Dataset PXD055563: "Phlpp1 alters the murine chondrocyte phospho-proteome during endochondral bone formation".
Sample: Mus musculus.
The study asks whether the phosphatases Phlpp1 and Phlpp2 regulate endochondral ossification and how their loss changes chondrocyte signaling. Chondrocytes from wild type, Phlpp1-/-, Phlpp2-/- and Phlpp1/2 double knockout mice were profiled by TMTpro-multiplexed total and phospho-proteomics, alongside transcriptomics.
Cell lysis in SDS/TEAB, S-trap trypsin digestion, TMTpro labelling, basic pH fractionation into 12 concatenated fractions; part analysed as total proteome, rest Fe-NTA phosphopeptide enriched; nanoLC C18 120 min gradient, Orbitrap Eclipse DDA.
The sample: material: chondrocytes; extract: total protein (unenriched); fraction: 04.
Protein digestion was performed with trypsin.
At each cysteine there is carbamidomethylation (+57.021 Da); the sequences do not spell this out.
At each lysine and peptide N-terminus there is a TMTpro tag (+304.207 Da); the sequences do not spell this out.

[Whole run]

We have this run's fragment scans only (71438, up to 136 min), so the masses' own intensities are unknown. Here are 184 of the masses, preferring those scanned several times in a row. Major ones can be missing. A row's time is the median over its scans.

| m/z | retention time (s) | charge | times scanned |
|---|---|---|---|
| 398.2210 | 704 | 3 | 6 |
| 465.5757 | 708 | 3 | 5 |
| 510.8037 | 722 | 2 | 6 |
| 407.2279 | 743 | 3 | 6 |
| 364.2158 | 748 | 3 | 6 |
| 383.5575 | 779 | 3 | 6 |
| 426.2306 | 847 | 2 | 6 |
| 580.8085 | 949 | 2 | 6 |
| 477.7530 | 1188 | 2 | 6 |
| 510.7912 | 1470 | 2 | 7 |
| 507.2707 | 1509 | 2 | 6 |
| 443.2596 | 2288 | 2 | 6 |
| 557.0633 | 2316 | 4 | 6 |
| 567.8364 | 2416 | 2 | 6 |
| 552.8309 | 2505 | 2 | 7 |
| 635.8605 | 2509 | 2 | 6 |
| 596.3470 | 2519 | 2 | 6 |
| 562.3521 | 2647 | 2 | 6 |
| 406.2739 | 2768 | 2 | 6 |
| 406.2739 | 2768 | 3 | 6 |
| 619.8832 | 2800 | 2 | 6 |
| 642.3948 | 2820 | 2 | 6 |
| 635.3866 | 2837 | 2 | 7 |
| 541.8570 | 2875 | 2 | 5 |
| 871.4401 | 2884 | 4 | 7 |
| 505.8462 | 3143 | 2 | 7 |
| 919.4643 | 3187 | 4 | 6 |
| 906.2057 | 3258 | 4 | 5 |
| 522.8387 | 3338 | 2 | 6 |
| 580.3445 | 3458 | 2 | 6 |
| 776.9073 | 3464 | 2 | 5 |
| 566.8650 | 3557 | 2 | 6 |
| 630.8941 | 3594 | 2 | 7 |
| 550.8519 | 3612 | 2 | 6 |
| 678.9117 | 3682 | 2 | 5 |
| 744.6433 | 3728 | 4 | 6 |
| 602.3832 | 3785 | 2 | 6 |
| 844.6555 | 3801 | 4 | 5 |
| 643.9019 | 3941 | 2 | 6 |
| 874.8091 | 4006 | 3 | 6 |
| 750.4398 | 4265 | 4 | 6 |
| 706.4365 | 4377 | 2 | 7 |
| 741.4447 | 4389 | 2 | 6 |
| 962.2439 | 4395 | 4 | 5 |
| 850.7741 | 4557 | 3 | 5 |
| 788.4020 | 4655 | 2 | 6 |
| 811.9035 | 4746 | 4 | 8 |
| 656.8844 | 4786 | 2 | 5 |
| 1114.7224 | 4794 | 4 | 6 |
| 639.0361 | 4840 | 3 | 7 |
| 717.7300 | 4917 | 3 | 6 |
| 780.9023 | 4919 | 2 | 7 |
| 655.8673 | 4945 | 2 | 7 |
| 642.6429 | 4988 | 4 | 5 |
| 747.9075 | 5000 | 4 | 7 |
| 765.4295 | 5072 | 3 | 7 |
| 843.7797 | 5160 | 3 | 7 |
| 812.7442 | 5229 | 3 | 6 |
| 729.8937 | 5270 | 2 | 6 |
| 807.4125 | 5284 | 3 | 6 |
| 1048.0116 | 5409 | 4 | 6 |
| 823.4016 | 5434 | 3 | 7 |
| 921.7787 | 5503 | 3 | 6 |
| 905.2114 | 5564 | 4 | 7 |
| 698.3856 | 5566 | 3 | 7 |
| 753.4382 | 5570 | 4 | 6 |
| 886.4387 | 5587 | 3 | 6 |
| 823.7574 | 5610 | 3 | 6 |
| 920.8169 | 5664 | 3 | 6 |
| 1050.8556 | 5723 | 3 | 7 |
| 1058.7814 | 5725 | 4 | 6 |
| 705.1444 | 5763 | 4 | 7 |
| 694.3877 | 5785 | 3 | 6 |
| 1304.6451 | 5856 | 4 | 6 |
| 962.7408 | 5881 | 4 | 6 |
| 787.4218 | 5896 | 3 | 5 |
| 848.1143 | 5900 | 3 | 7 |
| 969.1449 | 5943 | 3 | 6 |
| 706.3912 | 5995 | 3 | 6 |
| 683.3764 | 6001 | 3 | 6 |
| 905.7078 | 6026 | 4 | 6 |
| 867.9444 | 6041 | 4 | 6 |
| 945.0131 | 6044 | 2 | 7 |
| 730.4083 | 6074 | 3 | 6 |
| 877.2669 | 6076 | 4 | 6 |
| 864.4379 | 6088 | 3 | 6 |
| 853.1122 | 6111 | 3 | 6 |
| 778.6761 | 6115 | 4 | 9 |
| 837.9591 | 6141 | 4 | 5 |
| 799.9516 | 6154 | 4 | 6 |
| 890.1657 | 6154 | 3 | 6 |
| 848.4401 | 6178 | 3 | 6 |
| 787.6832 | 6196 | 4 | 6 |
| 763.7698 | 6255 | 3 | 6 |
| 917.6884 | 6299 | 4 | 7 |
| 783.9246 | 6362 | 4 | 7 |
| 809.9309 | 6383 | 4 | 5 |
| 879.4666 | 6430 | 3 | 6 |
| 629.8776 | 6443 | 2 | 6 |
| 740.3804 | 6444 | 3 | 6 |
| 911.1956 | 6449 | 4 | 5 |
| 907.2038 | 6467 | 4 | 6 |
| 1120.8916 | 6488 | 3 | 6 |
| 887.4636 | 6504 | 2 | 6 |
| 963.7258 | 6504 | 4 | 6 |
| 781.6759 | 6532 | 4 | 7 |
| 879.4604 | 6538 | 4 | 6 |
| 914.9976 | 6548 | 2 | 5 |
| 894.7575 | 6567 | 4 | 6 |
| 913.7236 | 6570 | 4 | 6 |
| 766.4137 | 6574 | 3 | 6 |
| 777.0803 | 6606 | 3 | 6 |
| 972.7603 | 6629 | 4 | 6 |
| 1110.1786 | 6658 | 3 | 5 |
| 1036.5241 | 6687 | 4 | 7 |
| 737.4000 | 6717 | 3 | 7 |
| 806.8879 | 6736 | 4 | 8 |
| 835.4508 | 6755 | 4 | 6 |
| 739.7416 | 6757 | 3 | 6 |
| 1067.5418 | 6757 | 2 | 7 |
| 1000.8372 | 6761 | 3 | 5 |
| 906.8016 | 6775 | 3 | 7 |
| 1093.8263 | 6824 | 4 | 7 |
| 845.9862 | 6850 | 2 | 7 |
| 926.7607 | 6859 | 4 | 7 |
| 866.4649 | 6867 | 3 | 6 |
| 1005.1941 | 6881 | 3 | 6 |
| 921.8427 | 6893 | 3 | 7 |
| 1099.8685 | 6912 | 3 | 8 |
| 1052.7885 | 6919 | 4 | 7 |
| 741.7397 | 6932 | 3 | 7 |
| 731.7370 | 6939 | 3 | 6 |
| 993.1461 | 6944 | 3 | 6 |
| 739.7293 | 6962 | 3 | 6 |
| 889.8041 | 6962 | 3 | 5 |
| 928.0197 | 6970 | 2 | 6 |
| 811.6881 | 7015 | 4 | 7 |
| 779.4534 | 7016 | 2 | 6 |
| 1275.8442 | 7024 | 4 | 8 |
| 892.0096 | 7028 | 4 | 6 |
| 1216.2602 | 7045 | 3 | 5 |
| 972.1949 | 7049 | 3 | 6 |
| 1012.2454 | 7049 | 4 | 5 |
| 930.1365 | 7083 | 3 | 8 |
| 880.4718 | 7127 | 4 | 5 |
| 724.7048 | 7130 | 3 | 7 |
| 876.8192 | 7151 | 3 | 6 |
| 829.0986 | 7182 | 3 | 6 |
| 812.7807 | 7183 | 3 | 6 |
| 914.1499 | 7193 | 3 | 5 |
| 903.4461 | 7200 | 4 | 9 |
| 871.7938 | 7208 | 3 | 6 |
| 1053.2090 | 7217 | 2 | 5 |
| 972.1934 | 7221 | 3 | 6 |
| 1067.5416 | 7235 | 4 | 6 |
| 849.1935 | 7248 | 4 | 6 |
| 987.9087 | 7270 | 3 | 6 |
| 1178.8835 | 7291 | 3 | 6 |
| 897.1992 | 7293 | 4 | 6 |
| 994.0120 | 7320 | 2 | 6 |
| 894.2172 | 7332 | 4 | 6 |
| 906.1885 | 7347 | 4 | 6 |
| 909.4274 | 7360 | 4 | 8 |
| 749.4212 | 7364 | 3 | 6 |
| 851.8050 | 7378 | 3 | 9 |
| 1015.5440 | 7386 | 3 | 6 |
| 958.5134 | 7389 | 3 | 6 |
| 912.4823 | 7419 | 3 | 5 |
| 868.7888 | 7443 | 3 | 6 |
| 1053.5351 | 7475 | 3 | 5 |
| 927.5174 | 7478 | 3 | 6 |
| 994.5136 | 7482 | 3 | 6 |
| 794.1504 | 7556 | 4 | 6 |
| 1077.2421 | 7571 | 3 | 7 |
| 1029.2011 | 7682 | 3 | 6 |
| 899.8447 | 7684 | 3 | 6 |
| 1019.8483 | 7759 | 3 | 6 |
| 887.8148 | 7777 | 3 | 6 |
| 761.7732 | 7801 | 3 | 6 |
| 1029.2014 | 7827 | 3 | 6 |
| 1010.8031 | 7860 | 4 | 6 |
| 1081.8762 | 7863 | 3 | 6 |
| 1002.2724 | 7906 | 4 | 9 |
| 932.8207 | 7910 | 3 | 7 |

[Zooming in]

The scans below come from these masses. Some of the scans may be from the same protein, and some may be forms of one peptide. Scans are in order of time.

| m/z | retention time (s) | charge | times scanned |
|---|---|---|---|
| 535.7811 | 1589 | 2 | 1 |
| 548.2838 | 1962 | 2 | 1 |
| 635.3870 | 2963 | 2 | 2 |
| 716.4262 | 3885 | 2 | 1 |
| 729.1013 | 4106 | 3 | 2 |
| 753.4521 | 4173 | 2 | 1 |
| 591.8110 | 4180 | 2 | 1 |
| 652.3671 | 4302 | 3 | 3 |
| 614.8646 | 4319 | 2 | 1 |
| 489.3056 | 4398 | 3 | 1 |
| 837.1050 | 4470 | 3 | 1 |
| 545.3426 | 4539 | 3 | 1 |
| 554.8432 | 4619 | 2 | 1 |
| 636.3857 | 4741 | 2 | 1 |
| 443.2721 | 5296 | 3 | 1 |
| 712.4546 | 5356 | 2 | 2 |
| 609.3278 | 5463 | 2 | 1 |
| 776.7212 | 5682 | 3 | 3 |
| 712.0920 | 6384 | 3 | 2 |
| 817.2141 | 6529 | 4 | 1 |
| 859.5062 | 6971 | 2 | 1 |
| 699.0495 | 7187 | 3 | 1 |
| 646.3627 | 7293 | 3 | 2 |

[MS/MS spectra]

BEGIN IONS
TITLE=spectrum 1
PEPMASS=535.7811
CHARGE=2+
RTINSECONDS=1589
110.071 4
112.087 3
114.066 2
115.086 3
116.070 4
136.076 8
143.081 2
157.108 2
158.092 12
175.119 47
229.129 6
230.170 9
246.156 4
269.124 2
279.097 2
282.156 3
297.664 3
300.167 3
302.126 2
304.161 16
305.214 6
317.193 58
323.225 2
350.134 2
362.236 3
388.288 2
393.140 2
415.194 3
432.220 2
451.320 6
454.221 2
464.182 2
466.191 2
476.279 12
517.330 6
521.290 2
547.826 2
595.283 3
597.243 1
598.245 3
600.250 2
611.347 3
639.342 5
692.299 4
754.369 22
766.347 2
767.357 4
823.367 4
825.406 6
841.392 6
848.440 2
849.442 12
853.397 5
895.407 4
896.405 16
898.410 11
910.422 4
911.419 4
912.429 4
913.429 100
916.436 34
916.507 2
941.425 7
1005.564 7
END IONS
Rank 1: GNYDAAR
Estimated confidence: almost certain
Close rivals: n/a
Protein: Serum amyloid A-3 protein (Saa3, P04918)
Fragment ions: 112.087 -> Imm-R-NH3; 136.076 -> Imm-Y; 157.108 -> y1-H2O; 158.092 -> y1-NH3; 175.119 -> y1; 229.129 -> y2-NH3; 246.156 -> y2; 300.167 -> y3-NH3; 305.214 -> whole tag; 317.193 -> y3; 350.134 -> int YDA; 362.236 -> b1; 393.140 -> int NYD; 415.194 -> y4-NH3; 432.220 -> y4; 476.279 -> b2; 595.283 -> y5; 611.347 -> a3; 639.342 -> b3; 692.299 -> y6-NH3; 754.369 -> b4; 825.406 -> b5

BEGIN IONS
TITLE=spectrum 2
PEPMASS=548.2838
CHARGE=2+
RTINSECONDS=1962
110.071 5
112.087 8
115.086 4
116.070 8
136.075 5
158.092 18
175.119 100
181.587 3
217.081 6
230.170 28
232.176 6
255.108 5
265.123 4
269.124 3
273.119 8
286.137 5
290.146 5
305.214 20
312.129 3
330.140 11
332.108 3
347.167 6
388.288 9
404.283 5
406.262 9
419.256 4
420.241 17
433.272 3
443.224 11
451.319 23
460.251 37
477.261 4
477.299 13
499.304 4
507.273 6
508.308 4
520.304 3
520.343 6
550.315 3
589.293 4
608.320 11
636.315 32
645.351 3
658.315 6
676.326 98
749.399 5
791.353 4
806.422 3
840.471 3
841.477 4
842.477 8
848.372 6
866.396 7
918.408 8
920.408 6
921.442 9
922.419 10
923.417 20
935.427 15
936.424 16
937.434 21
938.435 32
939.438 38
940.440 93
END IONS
Rank 1: DSELGDR
Estimated confidence: almost certain
Close rivals: n/a
Protein: Structural maintenance of chromosomes flexible hinge domain-containing protein 1 (Smchd1, Q6P5D8)
Fragment ions: 112.087 -> Imm-R-NH3; 158.092 -> y1-NH3; 175.119 -> y1; 217.081 -> int SE; 273.119 -> y2-NH3; 286.137 -> int LGD; 290.146 -> y2; 305.214 -> whole tag; 330.140 -> y3-NH3; 347.167 -> y3; 420.241 -> b1; 443.224 -> y4-NH3; 460.251 -> y4; 507.273 -> b2; 589.293 -> y5; 608.320 -> a3; 636.315 -> b3; 658.315 -> y6-H2O; 676.326 -> y6; 749.399 -> b4; 806.422 -> b5; 921.442 -> b6

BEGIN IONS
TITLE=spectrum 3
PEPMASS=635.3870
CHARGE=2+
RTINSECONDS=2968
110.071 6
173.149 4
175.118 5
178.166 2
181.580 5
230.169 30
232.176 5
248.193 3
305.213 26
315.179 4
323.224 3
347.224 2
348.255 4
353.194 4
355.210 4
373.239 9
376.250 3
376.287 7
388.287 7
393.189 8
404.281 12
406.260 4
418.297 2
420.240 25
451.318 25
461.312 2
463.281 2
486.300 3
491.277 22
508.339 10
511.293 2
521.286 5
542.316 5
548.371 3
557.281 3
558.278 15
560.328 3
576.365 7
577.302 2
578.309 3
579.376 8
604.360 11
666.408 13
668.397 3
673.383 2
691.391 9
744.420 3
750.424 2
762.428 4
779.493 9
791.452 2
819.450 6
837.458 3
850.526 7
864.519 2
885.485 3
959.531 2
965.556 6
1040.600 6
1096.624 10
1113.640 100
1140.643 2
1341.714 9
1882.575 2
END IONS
Rank 1: DAISAGK
Estimated confidence: almost certain
Close rivals: n/a
Protein: Calcium homeostasis endoplasmic reticulum protein (Cherp, Q8CGZ0)
Fragment ions: 305.213 -> whole tag; 420.240 -> b1; 451.318 -> y1; 463.281 -> a2; 491.277 -> b2; 508.339 -> y2; 576.365 -> a3; 579.376 -> y3; 604.360 -> b3; 666.408 -> y4; 673.383 -> b4-H2O; 691.391 -> b4; 744.420 -> b5-H2O; 762.428 -> b5; 779.493 -> y5; 791.452 -> a6; 819.450 -> b6; 850.526 -> y6

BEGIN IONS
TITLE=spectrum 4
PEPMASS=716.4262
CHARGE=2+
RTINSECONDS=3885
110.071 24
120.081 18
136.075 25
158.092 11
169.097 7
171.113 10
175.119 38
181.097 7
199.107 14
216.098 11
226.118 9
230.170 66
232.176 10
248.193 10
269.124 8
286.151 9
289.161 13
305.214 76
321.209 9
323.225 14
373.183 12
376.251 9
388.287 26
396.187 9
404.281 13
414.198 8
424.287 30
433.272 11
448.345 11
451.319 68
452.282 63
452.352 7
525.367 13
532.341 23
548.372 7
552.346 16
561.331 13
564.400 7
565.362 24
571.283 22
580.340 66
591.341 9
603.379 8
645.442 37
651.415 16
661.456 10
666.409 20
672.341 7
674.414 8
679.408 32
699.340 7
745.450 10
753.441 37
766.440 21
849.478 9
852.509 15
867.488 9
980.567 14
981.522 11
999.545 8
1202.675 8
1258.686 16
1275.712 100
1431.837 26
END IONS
Rank 1: FQVSTNK
Estimated confidence: almost certain
Close rivals: n/a
Protein: Structural maintenance of chromosomes flexible hinge domain-containing protein 1 (Smchd1, Q6P5D8) (or a close relative)
Fragment ions: 120.081 -> Imm-F; 305.214 -> whole tag; 424.287 -> a1; 451.319 -> y1; 452.282 -> b1; 552.346 -> a2; 565.362 -> y2; 580.340 -> b2; 651.415 -> a3; 666.409 -> y3; 679.408 -> b3; 753.441 -> y4; 766.440 -> b4; 849.478 -> b5-H2O; 852.509 -> y5; 867.488 -> b5; 980.567 -> y6; 981.522 -> b6; 1431.837 -> precursor

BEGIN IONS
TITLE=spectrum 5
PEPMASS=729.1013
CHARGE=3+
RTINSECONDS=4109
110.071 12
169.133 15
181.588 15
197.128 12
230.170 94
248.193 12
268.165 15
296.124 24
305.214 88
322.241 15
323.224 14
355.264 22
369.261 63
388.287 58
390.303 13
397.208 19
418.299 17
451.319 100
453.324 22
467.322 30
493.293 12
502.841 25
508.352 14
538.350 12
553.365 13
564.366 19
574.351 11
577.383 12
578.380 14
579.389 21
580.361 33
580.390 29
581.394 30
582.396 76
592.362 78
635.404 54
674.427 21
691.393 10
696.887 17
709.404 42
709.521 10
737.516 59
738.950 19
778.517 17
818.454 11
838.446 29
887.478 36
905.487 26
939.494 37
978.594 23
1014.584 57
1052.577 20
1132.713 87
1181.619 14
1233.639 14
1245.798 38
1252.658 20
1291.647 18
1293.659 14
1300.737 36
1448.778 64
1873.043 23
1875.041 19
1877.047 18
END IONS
Rank 1: KPVAELTEEEK
Estimated confidence: almost certain
Close rivals: n/a
Protein: Small ribosomal subunit protein uS7m (Mrps7, Q80X85)
Fragment ions: 268.165 -> int PVA; 305.214 -> whole tag; 369.261 -> b1++; 397.208 -> int PVAE; 451.319 -> y1; 467.322 -> b3++; 502.841 -> b4++; 580.361 -> y2; 674.427 -> b7++; 691.393 -> y3-H2O; 709.404 -> y3; 709.521 -> a1; 737.516 -> b1; 738.950 -> b8++; 838.446 -> y4; 939.494 -> y5; 1052.577 -> y6; 1181.619 -> y7; 1252.658 -> y8; 1448.778 -> y10

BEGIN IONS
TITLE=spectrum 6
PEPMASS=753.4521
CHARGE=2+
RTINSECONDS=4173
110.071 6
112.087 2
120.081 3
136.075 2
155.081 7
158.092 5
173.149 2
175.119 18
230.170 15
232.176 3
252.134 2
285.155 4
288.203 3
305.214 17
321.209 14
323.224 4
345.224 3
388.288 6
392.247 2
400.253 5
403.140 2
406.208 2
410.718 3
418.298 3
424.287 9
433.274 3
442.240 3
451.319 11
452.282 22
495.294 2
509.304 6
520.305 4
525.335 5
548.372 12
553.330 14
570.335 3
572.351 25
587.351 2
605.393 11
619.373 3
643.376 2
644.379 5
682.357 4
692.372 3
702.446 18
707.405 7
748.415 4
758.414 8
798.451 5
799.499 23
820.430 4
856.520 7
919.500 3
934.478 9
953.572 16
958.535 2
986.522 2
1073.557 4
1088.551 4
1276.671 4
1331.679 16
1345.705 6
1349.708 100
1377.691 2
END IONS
Rank 1: FTPGPPGPK
Estimated confidence: almost certain
Close rivals: n/a
Protein: Structural maintenance of chromosomes flexible hinge domain-containing protein 1 (Smchd1, Q6P5D8)
Fragment ions: 120.081 -> Imm-F; 252.134 -> int PGP; 305.214 -> whole tag; 400.253 -> y5++; 406.208 -> int PGPPG; 424.287 -> a1; 451.319 -> y1; 452.282 -> b1; 525.335 -> a2; 548.372 -> y2; 553.330 -> b2; 605.393 -> y3; 702.446 -> y4; 707.405 -> b4; 799.499 -> y5; 856.520 -> y6; 953.572 -> y7; 958.535 -> b7

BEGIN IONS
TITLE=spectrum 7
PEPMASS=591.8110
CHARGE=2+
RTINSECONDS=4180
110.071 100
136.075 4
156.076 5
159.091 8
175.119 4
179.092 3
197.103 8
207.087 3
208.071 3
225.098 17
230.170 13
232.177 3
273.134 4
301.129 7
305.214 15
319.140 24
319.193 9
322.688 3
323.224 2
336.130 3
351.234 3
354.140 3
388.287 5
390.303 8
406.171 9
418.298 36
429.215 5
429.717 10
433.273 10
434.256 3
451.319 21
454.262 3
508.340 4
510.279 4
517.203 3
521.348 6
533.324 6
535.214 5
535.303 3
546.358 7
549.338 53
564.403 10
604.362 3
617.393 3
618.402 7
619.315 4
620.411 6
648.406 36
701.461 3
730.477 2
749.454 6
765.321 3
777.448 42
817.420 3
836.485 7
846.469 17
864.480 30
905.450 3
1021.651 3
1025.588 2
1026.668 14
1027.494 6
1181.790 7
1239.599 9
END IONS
Rank 1: LMVESHY
Estimated confidence: highly likely
Close rivals: n/a
Protein: Galactokinase (Galk1, Q9R0N0)
Fragment ions: 110.071 -> Imm-H; 136.075 -> Imm-Y; 197.103 -> int SH-CO; 207.087 -> int SH-H2O; 225.098 -> int SH; 301.129 -> y2-H2O; 305.214 -> whole tag; 319.140 -> y2; 336.130 -> int ESH-H2O; 354.140 -> int ESH; 390.303 -> a1; 406.171 -> y3; 418.298 -> b1; 517.203 -> y4-H2O; 521.348 -> a2; 535.214 -> y4; 549.338 -> b2; 620.411 -> a3; 648.406 -> b3; 749.454 -> a4; 765.321 -> y6; 777.448 -> b4; 836.485 -> a5; 846.469 -> b5-H2O; 864.480 -> b5

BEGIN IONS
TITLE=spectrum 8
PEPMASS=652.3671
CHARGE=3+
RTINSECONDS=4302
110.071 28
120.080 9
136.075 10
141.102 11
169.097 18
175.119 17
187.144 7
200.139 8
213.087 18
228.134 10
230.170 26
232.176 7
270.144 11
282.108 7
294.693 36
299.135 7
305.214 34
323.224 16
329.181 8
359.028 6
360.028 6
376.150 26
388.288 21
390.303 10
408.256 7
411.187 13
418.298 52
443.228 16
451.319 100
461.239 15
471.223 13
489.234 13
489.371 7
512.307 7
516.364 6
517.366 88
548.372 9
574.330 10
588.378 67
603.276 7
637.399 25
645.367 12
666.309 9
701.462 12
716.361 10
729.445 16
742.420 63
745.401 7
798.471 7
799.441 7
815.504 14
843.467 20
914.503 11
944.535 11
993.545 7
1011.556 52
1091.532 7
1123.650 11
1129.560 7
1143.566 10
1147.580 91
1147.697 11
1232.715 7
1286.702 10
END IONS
Rank 1: LVPDSQPATPAVSNVR
Estimated confidence: almost certain
Close rivals: n/a
Protein: Structural maintenance of chromosomes flexible hinge domain-containing protein 1 (Smchd1, Q6P5D8)
Fragment ions: 175.119 -> y1; 270.144 -> int PAT; 305.214 -> whole tag; 390.303 -> a1; 418.298 -> b1; 489.371 -> a2; 517.366 -> b2; 574.330 -> y5; 645.367 -> y6; 729.445 -> b4; 742.420 -> y7; 798.471 -> b5-H2O; 843.467 -> y8; 914.503 -> y9; 944.535 -> b6; 993.545 -> y10-H2O; 1011.556 -> y10

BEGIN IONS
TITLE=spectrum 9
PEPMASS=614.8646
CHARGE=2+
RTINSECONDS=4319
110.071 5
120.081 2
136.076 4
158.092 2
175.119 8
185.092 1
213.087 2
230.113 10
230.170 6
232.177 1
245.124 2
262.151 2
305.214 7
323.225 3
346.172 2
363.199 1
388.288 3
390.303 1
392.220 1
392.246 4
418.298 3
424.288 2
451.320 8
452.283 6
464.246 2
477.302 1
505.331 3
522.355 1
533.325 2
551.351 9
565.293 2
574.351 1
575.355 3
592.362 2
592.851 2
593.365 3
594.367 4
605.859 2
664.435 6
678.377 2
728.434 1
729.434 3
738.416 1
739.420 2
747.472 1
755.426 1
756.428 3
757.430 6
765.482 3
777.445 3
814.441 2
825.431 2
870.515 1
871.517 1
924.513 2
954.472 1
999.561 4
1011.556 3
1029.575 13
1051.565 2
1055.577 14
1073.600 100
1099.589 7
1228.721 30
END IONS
Rank 1: FVITTTSR
Estimated confidence: almost certain
Close rivals: n/a
Protein: Structural maintenance of chromosomes flexible hinge domain-containing protein 1 (Smchd1, Q6P5D8)
Fragment ions: 120.081 -> Imm-F; 158.092 -> y1-NH3; 175.119 -> y1; 245.124 -> y2-NH3; 262.151 -> y2; 305.214 -> whole tag; 346.172 -> y3-NH3; 363.199 -> y3; 424.288 -> a1; 452.283 -> b1; 464.246 -> y4; 551.351 -> b2; 565.293 -> y5; 605.859 -> precursor-H2O++; 664.435 -> b3; 678.377 -> y6; 747.472 -> b4-H2O; 765.482 -> b4; 777.445 -> y7; 1228.721 -> precursor

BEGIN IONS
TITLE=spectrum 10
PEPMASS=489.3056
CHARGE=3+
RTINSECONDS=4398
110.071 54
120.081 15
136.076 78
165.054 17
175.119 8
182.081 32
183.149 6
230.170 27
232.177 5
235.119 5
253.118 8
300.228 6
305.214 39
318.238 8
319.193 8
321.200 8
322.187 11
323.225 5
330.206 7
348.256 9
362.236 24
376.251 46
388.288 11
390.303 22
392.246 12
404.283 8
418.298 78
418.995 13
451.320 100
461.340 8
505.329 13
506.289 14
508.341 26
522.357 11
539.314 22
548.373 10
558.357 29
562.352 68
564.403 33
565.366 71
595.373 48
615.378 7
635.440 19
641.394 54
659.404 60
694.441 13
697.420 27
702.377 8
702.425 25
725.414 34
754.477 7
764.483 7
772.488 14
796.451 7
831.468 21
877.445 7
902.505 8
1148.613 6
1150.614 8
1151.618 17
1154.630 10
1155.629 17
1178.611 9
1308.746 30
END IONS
Rank 1: IFHEALK
Estimated confidence: almost certain
Close rivals: n/a
Protein: Small ribosomal subunit protein uS7m (Mrps7, Q80X85)
Fragment ions: 110.071 -> Imm-H; 120.081 -> Imm-F; 305.214 -> whole tag; 390.303 -> a1; 418.298 -> b1; 451.320 -> y1; 564.403 -> y2; 565.366 -> b2; 635.440 -> y3; 702.425 -> b3; 764.483 -> y4; 831.468 -> b4; 902.505 -> b5

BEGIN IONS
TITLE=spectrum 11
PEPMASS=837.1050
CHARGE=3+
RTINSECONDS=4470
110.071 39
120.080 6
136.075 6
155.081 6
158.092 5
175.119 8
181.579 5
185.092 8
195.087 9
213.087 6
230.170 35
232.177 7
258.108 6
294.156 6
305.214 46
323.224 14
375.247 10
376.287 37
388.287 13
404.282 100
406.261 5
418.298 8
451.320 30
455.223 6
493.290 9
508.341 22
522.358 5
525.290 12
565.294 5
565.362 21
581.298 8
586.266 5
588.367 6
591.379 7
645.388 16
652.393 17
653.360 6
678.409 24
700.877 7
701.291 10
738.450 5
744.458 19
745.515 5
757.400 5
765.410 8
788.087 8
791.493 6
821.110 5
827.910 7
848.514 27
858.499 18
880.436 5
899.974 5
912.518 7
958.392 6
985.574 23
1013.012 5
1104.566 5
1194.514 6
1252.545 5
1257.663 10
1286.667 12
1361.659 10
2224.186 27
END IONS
Rank 1: VPSGVNMDGAEVHGLSM[Oxidation]GK
Estimated confidence: almost certain
Close rivals: n/a
Protein: Prolyl 3-hydroxylase 2 (P3h2, Q8CG71)
Fragment ions: 110.071 -> Imm-H; 258.108 -> int GAE; 294.156 -> int VHG; 305.214 -> whole tag; 376.287 -> a1; 404.282 -> b1; 451.320 -> y1; 455.223 -> int PSGVN; 493.290 -> y7-CH4SO++; 508.341 -> y2; 525.290 -> y7++; 586.266 -> int PSGVNM; 588.367 -> b3; 591.379 -> y3-CH4SO; 645.388 -> b4; 678.409 -> y4-CH4SO; 744.458 -> b5; 791.493 -> y5-CH4SO; 827.910 -> b14++; 848.514 -> y6-CH4SO; 858.499 -> b6; 912.518 -> y6; 985.574 -> y7-CH4SO; 1104.566 -> b8; 1361.659 -> b11

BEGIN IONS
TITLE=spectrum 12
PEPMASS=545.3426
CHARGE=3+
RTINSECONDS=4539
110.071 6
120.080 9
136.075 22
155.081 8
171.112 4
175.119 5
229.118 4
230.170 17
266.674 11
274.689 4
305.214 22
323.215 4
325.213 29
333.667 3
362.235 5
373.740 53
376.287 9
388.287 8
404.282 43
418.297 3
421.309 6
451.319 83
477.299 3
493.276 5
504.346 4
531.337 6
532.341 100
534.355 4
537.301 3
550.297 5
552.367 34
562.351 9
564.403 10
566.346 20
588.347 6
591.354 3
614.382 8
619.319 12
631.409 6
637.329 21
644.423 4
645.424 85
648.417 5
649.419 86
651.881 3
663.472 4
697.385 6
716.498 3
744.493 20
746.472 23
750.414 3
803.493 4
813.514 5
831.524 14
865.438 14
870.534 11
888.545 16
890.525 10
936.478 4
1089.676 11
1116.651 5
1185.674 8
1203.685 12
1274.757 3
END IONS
Rank 1: VQLVSGPPTK
Estimated confidence: almost certain
Close rivals: n/a
Protein: Structural maintenance of chromosomes flexible hinge domain-containing protein 1 (Smchd1, Q6P5D8)
Fragment ions: 155.081 -> int GP; 305.214 -> whole tag; 325.213 -> y3++; 373.740 -> y4++; 376.287 -> a1; 404.282 -> b1; 451.319 -> y1; 504.346 -> a2; 532.341 -> b2; 534.355 -> y2-H2O; 552.367 -> y2; 631.409 -> y3-H2O; 645.424 -> b3; 649.419 -> y3; 716.498 -> a4; 744.493 -> b4; 746.472 -> y4; 803.493 -> y5; 813.514 -> b5-H2O; 831.524 -> b5; 870.534 -> b6-H2O; 888.545 -> b6; 890.525 -> y6

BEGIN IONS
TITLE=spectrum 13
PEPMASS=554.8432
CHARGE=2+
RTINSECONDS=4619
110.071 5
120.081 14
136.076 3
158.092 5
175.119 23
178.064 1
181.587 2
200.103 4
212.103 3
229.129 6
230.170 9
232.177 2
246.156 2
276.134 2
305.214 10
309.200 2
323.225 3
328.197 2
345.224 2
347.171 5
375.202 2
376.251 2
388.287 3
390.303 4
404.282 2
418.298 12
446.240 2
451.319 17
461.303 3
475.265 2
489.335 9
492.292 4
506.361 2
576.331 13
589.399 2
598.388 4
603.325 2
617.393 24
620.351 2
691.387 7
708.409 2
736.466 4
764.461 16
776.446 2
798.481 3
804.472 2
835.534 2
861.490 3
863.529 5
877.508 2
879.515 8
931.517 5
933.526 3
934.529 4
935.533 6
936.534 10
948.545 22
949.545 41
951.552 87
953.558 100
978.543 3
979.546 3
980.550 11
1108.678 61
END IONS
Rank 1: LAQFVAR
Estimated confidence: almost certain
Close rivals: n/a
Protein: Calcium homeostasis endoplasmic reticulum protein (Cherp, Q8CGZ0)
Fragment ions: 120.081 -> Imm-F; 158.092 -> y1-NH3; 175.119 -> y1; 229.129 -> y2-NH3; 246.156 -> y2; 305.214 -> whole tag; 328.197 -> y3-NH3; 345.224 -> y3; 347.171 -> int AQF; 375.202 -> int QFV; 390.303 -> a1; 418.298 -> b1; 446.240 -> int AQFV; 475.265 -> y4-NH3; 489.335 -> b2; 492.292 -> y4; 589.399 -> a3; 603.325 -> y5-NH3; 617.393 -> b3; 620.351 -> y5; 691.387 -> y6; 736.466 -> a4; 764.461 -> b4; 835.534 -> a5; 863.529 -> b5; 1108.678 -> precursor

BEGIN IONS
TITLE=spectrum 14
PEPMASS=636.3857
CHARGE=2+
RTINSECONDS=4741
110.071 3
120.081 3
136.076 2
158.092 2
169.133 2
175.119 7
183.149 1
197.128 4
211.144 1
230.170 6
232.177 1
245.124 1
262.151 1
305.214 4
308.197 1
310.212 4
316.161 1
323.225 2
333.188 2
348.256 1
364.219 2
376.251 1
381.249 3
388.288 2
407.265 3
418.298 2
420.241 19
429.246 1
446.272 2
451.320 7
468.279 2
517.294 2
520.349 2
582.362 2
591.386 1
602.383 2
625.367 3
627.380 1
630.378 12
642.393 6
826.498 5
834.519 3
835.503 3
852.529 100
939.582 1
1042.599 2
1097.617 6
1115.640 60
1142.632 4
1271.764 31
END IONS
Rank 1: DPLPVIASR
Estimated confidence: almost certain
Close rivals: n/a
Protein: Large ribosomal subunit protein mL37 (Mrpl37, Q921S7)
Fragment ions: 158.092 -> y1-NH3; 169.133 -> int PV-CO; 175.119 -> y1; 183.149 -> int PL-CO; 197.128 -> int PV; 211.144 -> int PL; 245.124 -> y2-NH3; 262.151 -> y2; 305.214 -> whole tag; 308.197 -> int PLP; 310.212 -> int LPV; 316.161 -> y3-NH3; 333.188 -> y3; 381.249 -> int PVIA; 407.265 -> int PLPV; 420.241 -> b1; 429.246 -> y4-NH3; 446.272 -> y4; 468.279 -> int PVIAS; 517.294 -> b2; 520.349 -> int PLPVI; 591.386 -> int PLPVIA; 602.383 -> a3; 625.367 -> y6-NH3; 627.380 -> precursor-H2O++; 630.378 -> b3; 642.393 -> y6; 826.498 -> b5; 834.519 -> y8-H2O; 835.503 -> y8-NH3; 852.529 -> y8; 939.582 -> b6; 1271.764 -> precursor

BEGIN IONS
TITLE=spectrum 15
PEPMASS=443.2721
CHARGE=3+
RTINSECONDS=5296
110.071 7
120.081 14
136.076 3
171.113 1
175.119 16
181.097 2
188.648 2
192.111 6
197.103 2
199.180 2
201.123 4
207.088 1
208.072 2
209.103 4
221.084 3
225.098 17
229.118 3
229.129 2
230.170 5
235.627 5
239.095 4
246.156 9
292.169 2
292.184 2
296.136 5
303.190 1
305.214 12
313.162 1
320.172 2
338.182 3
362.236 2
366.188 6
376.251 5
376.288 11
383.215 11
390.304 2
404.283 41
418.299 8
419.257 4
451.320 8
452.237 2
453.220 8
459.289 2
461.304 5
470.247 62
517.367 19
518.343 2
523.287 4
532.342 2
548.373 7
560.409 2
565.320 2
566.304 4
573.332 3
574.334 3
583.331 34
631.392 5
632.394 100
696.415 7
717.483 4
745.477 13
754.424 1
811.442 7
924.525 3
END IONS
Rank 1: VLDIISHAR
Estimated confidence: almost certain
Close rivals: n/a
Protein: Large ribosomal subunit protein mL37 (Mrpl37, Q921S7)
Fragment ions: 110.071 -> Imm-H; 175.119 -> y1; 192.111 -> y3++; 197.103 -> int SH-CO; 201.123 -> int IS; 207.088 -> int SH-H2O; 209.103 -> int HA; 225.098 -> int SH; 229.118 -> int LD; 229.129 -> y2-NH3; 235.627 -> y4++; 246.156 -> y2; 292.169 -> y5++; 296.136 -> int SHA; 305.214 -> whole tag; 320.172 -> int ISH-H2O; 338.182 -> int ISH; 366.188 -> y3-NH3; 376.288 -> a1; 383.215 -> y3; 404.283 -> b1; 452.237 -> y4-H2O; 453.220 -> y4-NH3; 470.247 -> y4; 517.367 -> b2; 565.320 -> y5-H2O; 566.304 -> y5-NH3; 583.331 -> y5; 632.394 -> b3; 696.415 -> y6; 717.483 -> a4; 745.477 -> b4; 811.442 -> y7; 924.525 -> y8

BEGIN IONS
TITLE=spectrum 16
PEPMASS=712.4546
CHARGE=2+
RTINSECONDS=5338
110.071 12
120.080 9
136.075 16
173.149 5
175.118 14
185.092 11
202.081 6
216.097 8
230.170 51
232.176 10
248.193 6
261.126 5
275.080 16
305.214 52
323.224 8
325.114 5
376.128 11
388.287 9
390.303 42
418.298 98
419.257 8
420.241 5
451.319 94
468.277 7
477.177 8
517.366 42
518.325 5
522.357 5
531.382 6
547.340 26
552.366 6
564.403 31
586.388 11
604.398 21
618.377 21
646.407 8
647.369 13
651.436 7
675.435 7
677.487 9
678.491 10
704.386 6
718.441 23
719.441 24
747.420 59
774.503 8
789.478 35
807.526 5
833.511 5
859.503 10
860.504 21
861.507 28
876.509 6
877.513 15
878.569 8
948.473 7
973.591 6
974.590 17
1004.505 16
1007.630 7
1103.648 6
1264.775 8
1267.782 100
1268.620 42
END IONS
Rank 1: LEAELIK
Estimated confidence: highly likely
Close rivals: n/a
Protein: Prolyl 3-hydroxylase 2 (P3h2, Q8CG71)
Fragment ions: 305.214 -> whole tag; 390.303 -> a1; 418.298 -> b1; 451.319 -> y1; 547.340 -> b2; 564.403 -> y2; 618.377 -> b3; 677.487 -> y3; 747.420 -> b4; 860.504 -> b5; 973.591 -> b6

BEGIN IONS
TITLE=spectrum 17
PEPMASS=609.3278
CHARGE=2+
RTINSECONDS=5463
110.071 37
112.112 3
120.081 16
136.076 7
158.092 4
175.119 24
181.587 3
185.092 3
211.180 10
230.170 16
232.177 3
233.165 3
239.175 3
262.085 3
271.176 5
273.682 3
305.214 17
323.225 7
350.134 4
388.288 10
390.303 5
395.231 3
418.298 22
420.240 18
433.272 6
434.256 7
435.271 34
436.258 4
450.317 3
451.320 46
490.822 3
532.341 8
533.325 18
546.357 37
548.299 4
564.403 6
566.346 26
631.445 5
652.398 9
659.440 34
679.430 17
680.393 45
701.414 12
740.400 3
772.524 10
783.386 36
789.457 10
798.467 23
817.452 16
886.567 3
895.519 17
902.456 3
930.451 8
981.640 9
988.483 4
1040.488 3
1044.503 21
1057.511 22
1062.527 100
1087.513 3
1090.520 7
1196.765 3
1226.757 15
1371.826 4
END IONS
Rank 1: EFSDFLR
Estimated confidence: more likely than not
Close rivals: n/a
Protein: Structural maintenance of chromosomes flexible hinge domain-containing protein 1 (Smchd1, Q6P5D8), if the peptide is right
Fragment ions: 120.081 -> Imm-F; 158.092 -> y1-NH3; 175.119 -> y1; 271.176 -> y2-NH3; 305.214 -> whole tag; 434.256 -> b1; 435.271 -> y3; 783.386 -> b4; 902.456 -> a5; 930.451 -> b5

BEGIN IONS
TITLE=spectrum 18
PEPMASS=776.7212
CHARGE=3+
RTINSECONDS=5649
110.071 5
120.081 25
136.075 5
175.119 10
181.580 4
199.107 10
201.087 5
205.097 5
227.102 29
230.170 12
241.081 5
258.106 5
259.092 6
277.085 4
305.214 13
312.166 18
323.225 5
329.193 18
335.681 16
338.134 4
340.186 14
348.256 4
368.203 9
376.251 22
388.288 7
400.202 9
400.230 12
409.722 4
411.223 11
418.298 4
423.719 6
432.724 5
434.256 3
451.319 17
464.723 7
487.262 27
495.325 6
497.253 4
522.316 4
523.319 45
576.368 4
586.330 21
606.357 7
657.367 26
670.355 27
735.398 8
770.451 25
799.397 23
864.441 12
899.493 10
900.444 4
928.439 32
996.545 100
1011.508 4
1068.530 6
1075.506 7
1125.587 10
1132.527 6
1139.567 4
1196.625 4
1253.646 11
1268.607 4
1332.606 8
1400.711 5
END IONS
Rank 1: AFM[Oxidation]EEFGAEPELAVSAPGR
Estimated confidence: almost certain
Close rivals: n/a
Protein: Galactokinase (Galk1, Q9R0N0)
Fragment ions: 120.081 -> Imm-F; 175.119 -> y1; 199.107 -> int EP-CO; 201.087 -> int AE; 205.097 -> int FG; 227.102 -> int EP; 241.081 -> int EE-H2O; 258.106 -> int GAE; 259.092 -> int EE; 277.085 -> int M[Oxidation]E; 305.214 -> whole tag; 312.166 -> y3-NH3; 329.193 -> y3; 340.186 -> int PEL; 348.256 -> a1; 376.251 -> b1; 400.230 -> y4; 411.223 -> int PELA; 487.262 -> y5; 495.325 -> a2; 523.319 -> b2; 586.330 -> y6; 606.357 -> b3-CH4SO; 657.367 -> y7; 670.355 -> b3; 735.398 -> b4-CH4SO; 770.451 -> y8; 799.397 -> b4; 864.441 -> b5-CH4SO; 899.493 -> y9; 900.444 -> a5; 928.439 -> b5; 996.545 -> y10; 1011.508 -> b6-CH4SO; 1068.530 -> b7-CH4SO; 1075.506 -> b6; 1125.587 -> y11; 1132.527 -> b7; 1139.567 -> b8-CH4SO; 1196.625 -> y12; 1253.646 -> y13; 1268.607 -> b9-CH4SO; 1332.606 -> b9; 1400.711 -> y14

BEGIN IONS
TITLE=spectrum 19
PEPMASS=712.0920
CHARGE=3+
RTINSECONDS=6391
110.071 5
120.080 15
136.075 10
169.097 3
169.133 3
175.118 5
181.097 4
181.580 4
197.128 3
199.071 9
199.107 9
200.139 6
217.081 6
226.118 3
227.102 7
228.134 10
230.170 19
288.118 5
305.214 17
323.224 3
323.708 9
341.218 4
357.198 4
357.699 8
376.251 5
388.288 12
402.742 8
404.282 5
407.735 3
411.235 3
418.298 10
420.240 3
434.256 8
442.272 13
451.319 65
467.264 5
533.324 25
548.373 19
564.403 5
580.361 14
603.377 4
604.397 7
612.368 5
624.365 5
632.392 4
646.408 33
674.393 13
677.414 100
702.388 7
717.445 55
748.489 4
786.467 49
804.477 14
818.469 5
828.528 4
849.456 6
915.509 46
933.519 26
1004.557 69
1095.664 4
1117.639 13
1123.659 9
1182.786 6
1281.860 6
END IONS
Rank 1: EVLASEAILNIPEK
Estimated confidence: almost certain
Close rivals: n/a
Protein: CWF19-like protein 1 (Cwf19l1, Q8CI33)
Fragment ions: 199.071 -> int SE-H2O; 199.107 -> int PE-CO; 200.139 -> int LN-CO; 217.081 -> int SE; 227.102 -> int PE; 228.134 -> int LN; 288.118 -> int ASE; 305.214 -> whole tag; 341.218 -> int ILN; 434.256 -> b1; 451.319 -> y1; 533.324 -> b2; 580.361 -> y2; 646.408 -> b3; 677.414 -> y3; 717.445 -> b4; 786.467 -> b5-H2O; 804.477 -> b5; 915.509 -> b6-H2O; 933.519 -> b6; 1004.557 -> b7; 1117.639 -> b8

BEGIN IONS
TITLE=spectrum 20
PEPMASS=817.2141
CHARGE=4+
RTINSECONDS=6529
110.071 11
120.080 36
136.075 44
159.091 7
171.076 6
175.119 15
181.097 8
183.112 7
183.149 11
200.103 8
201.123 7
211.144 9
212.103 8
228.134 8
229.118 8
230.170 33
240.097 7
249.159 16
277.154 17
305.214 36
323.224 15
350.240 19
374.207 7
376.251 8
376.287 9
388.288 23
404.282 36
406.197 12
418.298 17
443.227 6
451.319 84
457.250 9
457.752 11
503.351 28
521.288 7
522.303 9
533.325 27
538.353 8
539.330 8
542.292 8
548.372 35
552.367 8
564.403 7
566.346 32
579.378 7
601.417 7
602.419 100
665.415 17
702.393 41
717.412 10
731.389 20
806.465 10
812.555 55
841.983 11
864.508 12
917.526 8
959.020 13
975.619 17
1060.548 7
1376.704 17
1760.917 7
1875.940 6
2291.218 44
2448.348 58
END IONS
Rank 1: VVVPIYCTSFLAVEEDKQQK
Estimated confidence: highly likely
Close rivals: n/a
Protein: Calcium homeostasis endoplasmic reticulum protein (Cherp, Q8CGZ0)
Fragment ions: 120.080 -> Imm-F; 136.075 -> Imm-Y; 183.149 -> int PI-CO; 201.123 -> int VE-CO; 211.144 -> int PI; 229.118 -> int VE; 249.159 -> int IY-CO; 277.154 -> int IY; 305.214 -> whole tag; 374.207 -> int PIY; 376.287 -> a1; 404.282 -> b1; 451.319 -> y1; 503.351 -> b2; 579.378 -> y2; 602.419 -> b3; 806.465 -> y8++; 812.555 -> b5; 841.983 -> y9++; 975.619 -> b6; 2291.218 -> y14

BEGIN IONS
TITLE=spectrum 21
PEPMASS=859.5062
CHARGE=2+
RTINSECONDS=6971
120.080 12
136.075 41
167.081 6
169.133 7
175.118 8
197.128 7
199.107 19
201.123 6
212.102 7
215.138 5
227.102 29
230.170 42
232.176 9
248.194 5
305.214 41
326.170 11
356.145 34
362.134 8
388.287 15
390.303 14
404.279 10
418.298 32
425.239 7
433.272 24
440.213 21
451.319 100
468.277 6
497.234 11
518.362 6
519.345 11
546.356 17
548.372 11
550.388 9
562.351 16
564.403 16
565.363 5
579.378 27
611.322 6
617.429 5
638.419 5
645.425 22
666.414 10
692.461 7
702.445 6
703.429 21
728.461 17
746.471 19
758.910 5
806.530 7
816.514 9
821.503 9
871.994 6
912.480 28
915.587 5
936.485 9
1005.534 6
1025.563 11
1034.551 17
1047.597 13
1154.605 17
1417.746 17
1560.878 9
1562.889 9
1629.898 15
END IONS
Rank 1: LTFMDLELK
Estimated confidence: almost certain
Close rivals: n/a
Protein: Structural maintenance of chromosomes flexible hinge domain-containing protein 1 (Smchd1, Q6P5D8)
Fragment ions: 120.080 -> Imm-F; 305.214 -> whole tag; 390.303 -> a1; 418.298 -> b1; 451.319 -> y1; 519.345 -> b2; 564.403 -> y2; 638.419 -> a3; 666.414 -> b3; 806.530 -> y4; 912.480 -> b5; 1025.563 -> b6; 1154.605 -> b7

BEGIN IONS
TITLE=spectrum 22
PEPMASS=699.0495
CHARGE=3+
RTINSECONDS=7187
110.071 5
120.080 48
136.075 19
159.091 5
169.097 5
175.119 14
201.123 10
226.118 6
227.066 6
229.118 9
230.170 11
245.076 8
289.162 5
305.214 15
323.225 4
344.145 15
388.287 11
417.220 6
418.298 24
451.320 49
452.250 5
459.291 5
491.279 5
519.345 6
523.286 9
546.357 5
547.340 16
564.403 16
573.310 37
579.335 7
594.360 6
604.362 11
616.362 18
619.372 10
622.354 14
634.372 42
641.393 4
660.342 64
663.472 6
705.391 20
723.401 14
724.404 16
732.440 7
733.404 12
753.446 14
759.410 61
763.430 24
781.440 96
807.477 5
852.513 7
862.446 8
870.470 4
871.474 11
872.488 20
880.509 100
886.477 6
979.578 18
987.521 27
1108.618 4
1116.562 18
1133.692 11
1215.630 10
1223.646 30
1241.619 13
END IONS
Rank 1: IESFVVEDIVSGVQNR
Estimated confidence: almost certain
Close rivals: n/a
Protein: Antiviral innate immune response receptor RIG-I (Rigi, Q6Q899)
Fragment ions: 120.080 -> Imm-F; 175.119 -> y1; 201.123 -> int VE-CO; 227.066 -> int ED-H2O; 229.118 -> int VE; 245.076 -> int ED; 289.162 -> y2; 305.214 -> whole tag; 344.145 -> int VED; 417.220 -> y3; 418.298 -> b1; 519.345 -> a2; 547.340 -> b2; 573.310 -> y5; 616.362 -> b3-H2O; 634.372 -> b3; 660.342 -> y6; 753.446 -> a4; 759.410 -> y7; 763.430 -> b4-H2O; 781.440 -> b4; 852.513 -> a5; 872.488 -> y8; 880.509 -> b5; 979.578 -> b6; 987.521 -> y9; 1108.618 -> b7; 1116.562 -> y10; 1215.630 -> y11; 1223.646 -> b8

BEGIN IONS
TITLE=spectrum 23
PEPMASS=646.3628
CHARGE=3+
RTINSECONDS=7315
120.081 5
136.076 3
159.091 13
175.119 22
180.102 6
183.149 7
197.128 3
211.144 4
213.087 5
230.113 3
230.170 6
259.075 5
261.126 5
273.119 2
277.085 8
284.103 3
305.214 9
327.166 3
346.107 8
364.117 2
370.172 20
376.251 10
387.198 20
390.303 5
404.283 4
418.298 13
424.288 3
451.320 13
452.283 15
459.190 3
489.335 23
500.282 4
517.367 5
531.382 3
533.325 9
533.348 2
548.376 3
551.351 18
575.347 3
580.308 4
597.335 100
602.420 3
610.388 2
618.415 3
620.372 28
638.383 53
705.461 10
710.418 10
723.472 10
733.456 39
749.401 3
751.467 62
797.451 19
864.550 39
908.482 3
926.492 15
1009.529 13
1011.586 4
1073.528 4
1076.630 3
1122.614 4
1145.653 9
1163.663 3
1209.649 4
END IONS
Rank 1: FVSILM[Oxidation]ESIPLPDR
Estimated confidence: almost certain
Close rivals: n/a
Protein: Purine nucleoside phosphorylase (Pnp, P23492)
Fragment ions: 120.081 -> Imm-F; 175.119 -> y1; 183.149 -> int IP-CO; 211.144 -> int IP; 213.087 -> int PD; 259.075 -> int M[Oxidation]E-H2O; 261.126 -> int LM[Oxidation]; 273.119 -> y2-NH3; 277.085 -> int M[Oxidation]E; 305.214 -> whole tag; 346.107 -> int M[Oxidation]ES-H2O; 364.117 -> int M[Oxidation]ES; 370.172 -> y3-NH3; 387.198 -> y3; 424.288 -> a1; 452.283 -> b1; 500.282 -> y4; 551.351 -> b2; 580.308 -> y5-NH3; 597.335 -> y5; 610.388 -> a3; 620.372 -> b3-H2O; 638.383 -> b3; 710.418 -> y6; 723.472 -> a4; 733.456 -> b4-H2O; 751.467 -> b4; 797.451 -> y7; 864.550 -> b5; 908.482 -> y8-H2O; 926.492 -> y8; 1009.529 -> y9-CH4SO; 1011.586 -> b6; 1073.528 -> y9; 1076.630 -> b7-CH4SO; 1122.614 -> b7-H2O; 1163.663 -> b8-CH4SO; 1209.649 -> b8-H2O

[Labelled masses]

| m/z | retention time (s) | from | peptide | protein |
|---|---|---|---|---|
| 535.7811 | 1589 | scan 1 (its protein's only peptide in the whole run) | GNYDAAR | Saa3 (rests on one peptide) |
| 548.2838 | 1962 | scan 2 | DSELGDR | Smchd1 |
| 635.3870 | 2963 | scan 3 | DAISAGK | Cherp |
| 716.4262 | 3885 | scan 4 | FQVSTNK | Smchd1 (or a close relative) |
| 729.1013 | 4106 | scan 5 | KPVAELTEEEK | Mrps7 |
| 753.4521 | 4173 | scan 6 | FTPGPPGPK | Smchd1 |
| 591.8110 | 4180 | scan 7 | LMVESHY | Galk1 |
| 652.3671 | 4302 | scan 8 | LVPDSQPATPAVSNVR | Smchd1 |
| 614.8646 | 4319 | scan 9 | FVITTTSR | Smchd1 |
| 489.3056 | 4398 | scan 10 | IFHEALK | Mrps7 |
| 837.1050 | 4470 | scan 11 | VPSGVNMDGAEVHGLSM[Oxidation]GK | P3h2 |
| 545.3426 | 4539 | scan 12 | VQLVSGPPTK | Smchd1 |
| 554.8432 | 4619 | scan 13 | LAQFVAR | Cherp |
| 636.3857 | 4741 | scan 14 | DPLPVIASR | Mrpl37 |
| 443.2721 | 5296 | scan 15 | VLDIISHAR | Mrpl37 |
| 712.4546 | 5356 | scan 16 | LEAELIK | P3h2 |
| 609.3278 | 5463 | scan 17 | EFSDFLR (uncertain) | Smchd1, if the peptide is right |
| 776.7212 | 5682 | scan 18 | AFM[Oxidation]EEFGAEPELAVSAPGR | Galk1 |
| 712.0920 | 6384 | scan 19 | EVLASEAILNIPEK | Cwf19l1 |
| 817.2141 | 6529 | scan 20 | VVVPIYCTSFLAVEEDKQQK | Cherp |
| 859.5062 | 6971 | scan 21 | LTFMDLELK | Smchd1 |
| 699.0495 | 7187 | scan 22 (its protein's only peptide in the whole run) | IESFVVEDIVSGVQNR | Rigi (rests on one peptide) |
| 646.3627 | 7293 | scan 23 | FVSILM[Oxidation]ESIPLPDR | Pnp |

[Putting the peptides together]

- Scans 2, 4, 6, 8, 9, 12 and 21: 7 peptides of Structural maintenance of chromosomes flexible hinge domain-containing protein 1 (Smchd1, Q6P5D8). These scans cover residues 37-43, 72-79, 519-534, 1225-1233, 1248-1257 and 1492-1507 of its 2007 residues. 1 of the peptides could also come from a close relative. Scan 17 may belong here too.
- Scans 3, 13 and 20: 3 peptides of Calcium homeostasis endoplasmic reticulum protein (Cherp, Q8CGZ0). These scans cover residues 19-25, 171-177 and 240-259 of its 936 residues.
- Scans 5 and 10: 2 peptides of Small ribosomal subunit protein uS7m (Mrps7, Q80X85). These scans cover residues 53-63 and 144-150 of its 242 residues.
- Scans 7 and 18: 2 peptides of Galactokinase (Galk1, Q9R0N0). These scans cover residues 19-37 and 306-312 of its 392 residues.
- Scans 11 and 16: 2 peptides of Prolyl 3-hydroxylase 2 (P3h2, Q8CG71). These scans cover residues 372-378 and 406-424 of its 703 residues.
- Scans 14 and 15: 2 peptides of Large ribosomal subunit protein mL37 (Mrpl37, Q921S7). These scans cover residues 154-162 and 234-242 of its 423 residues.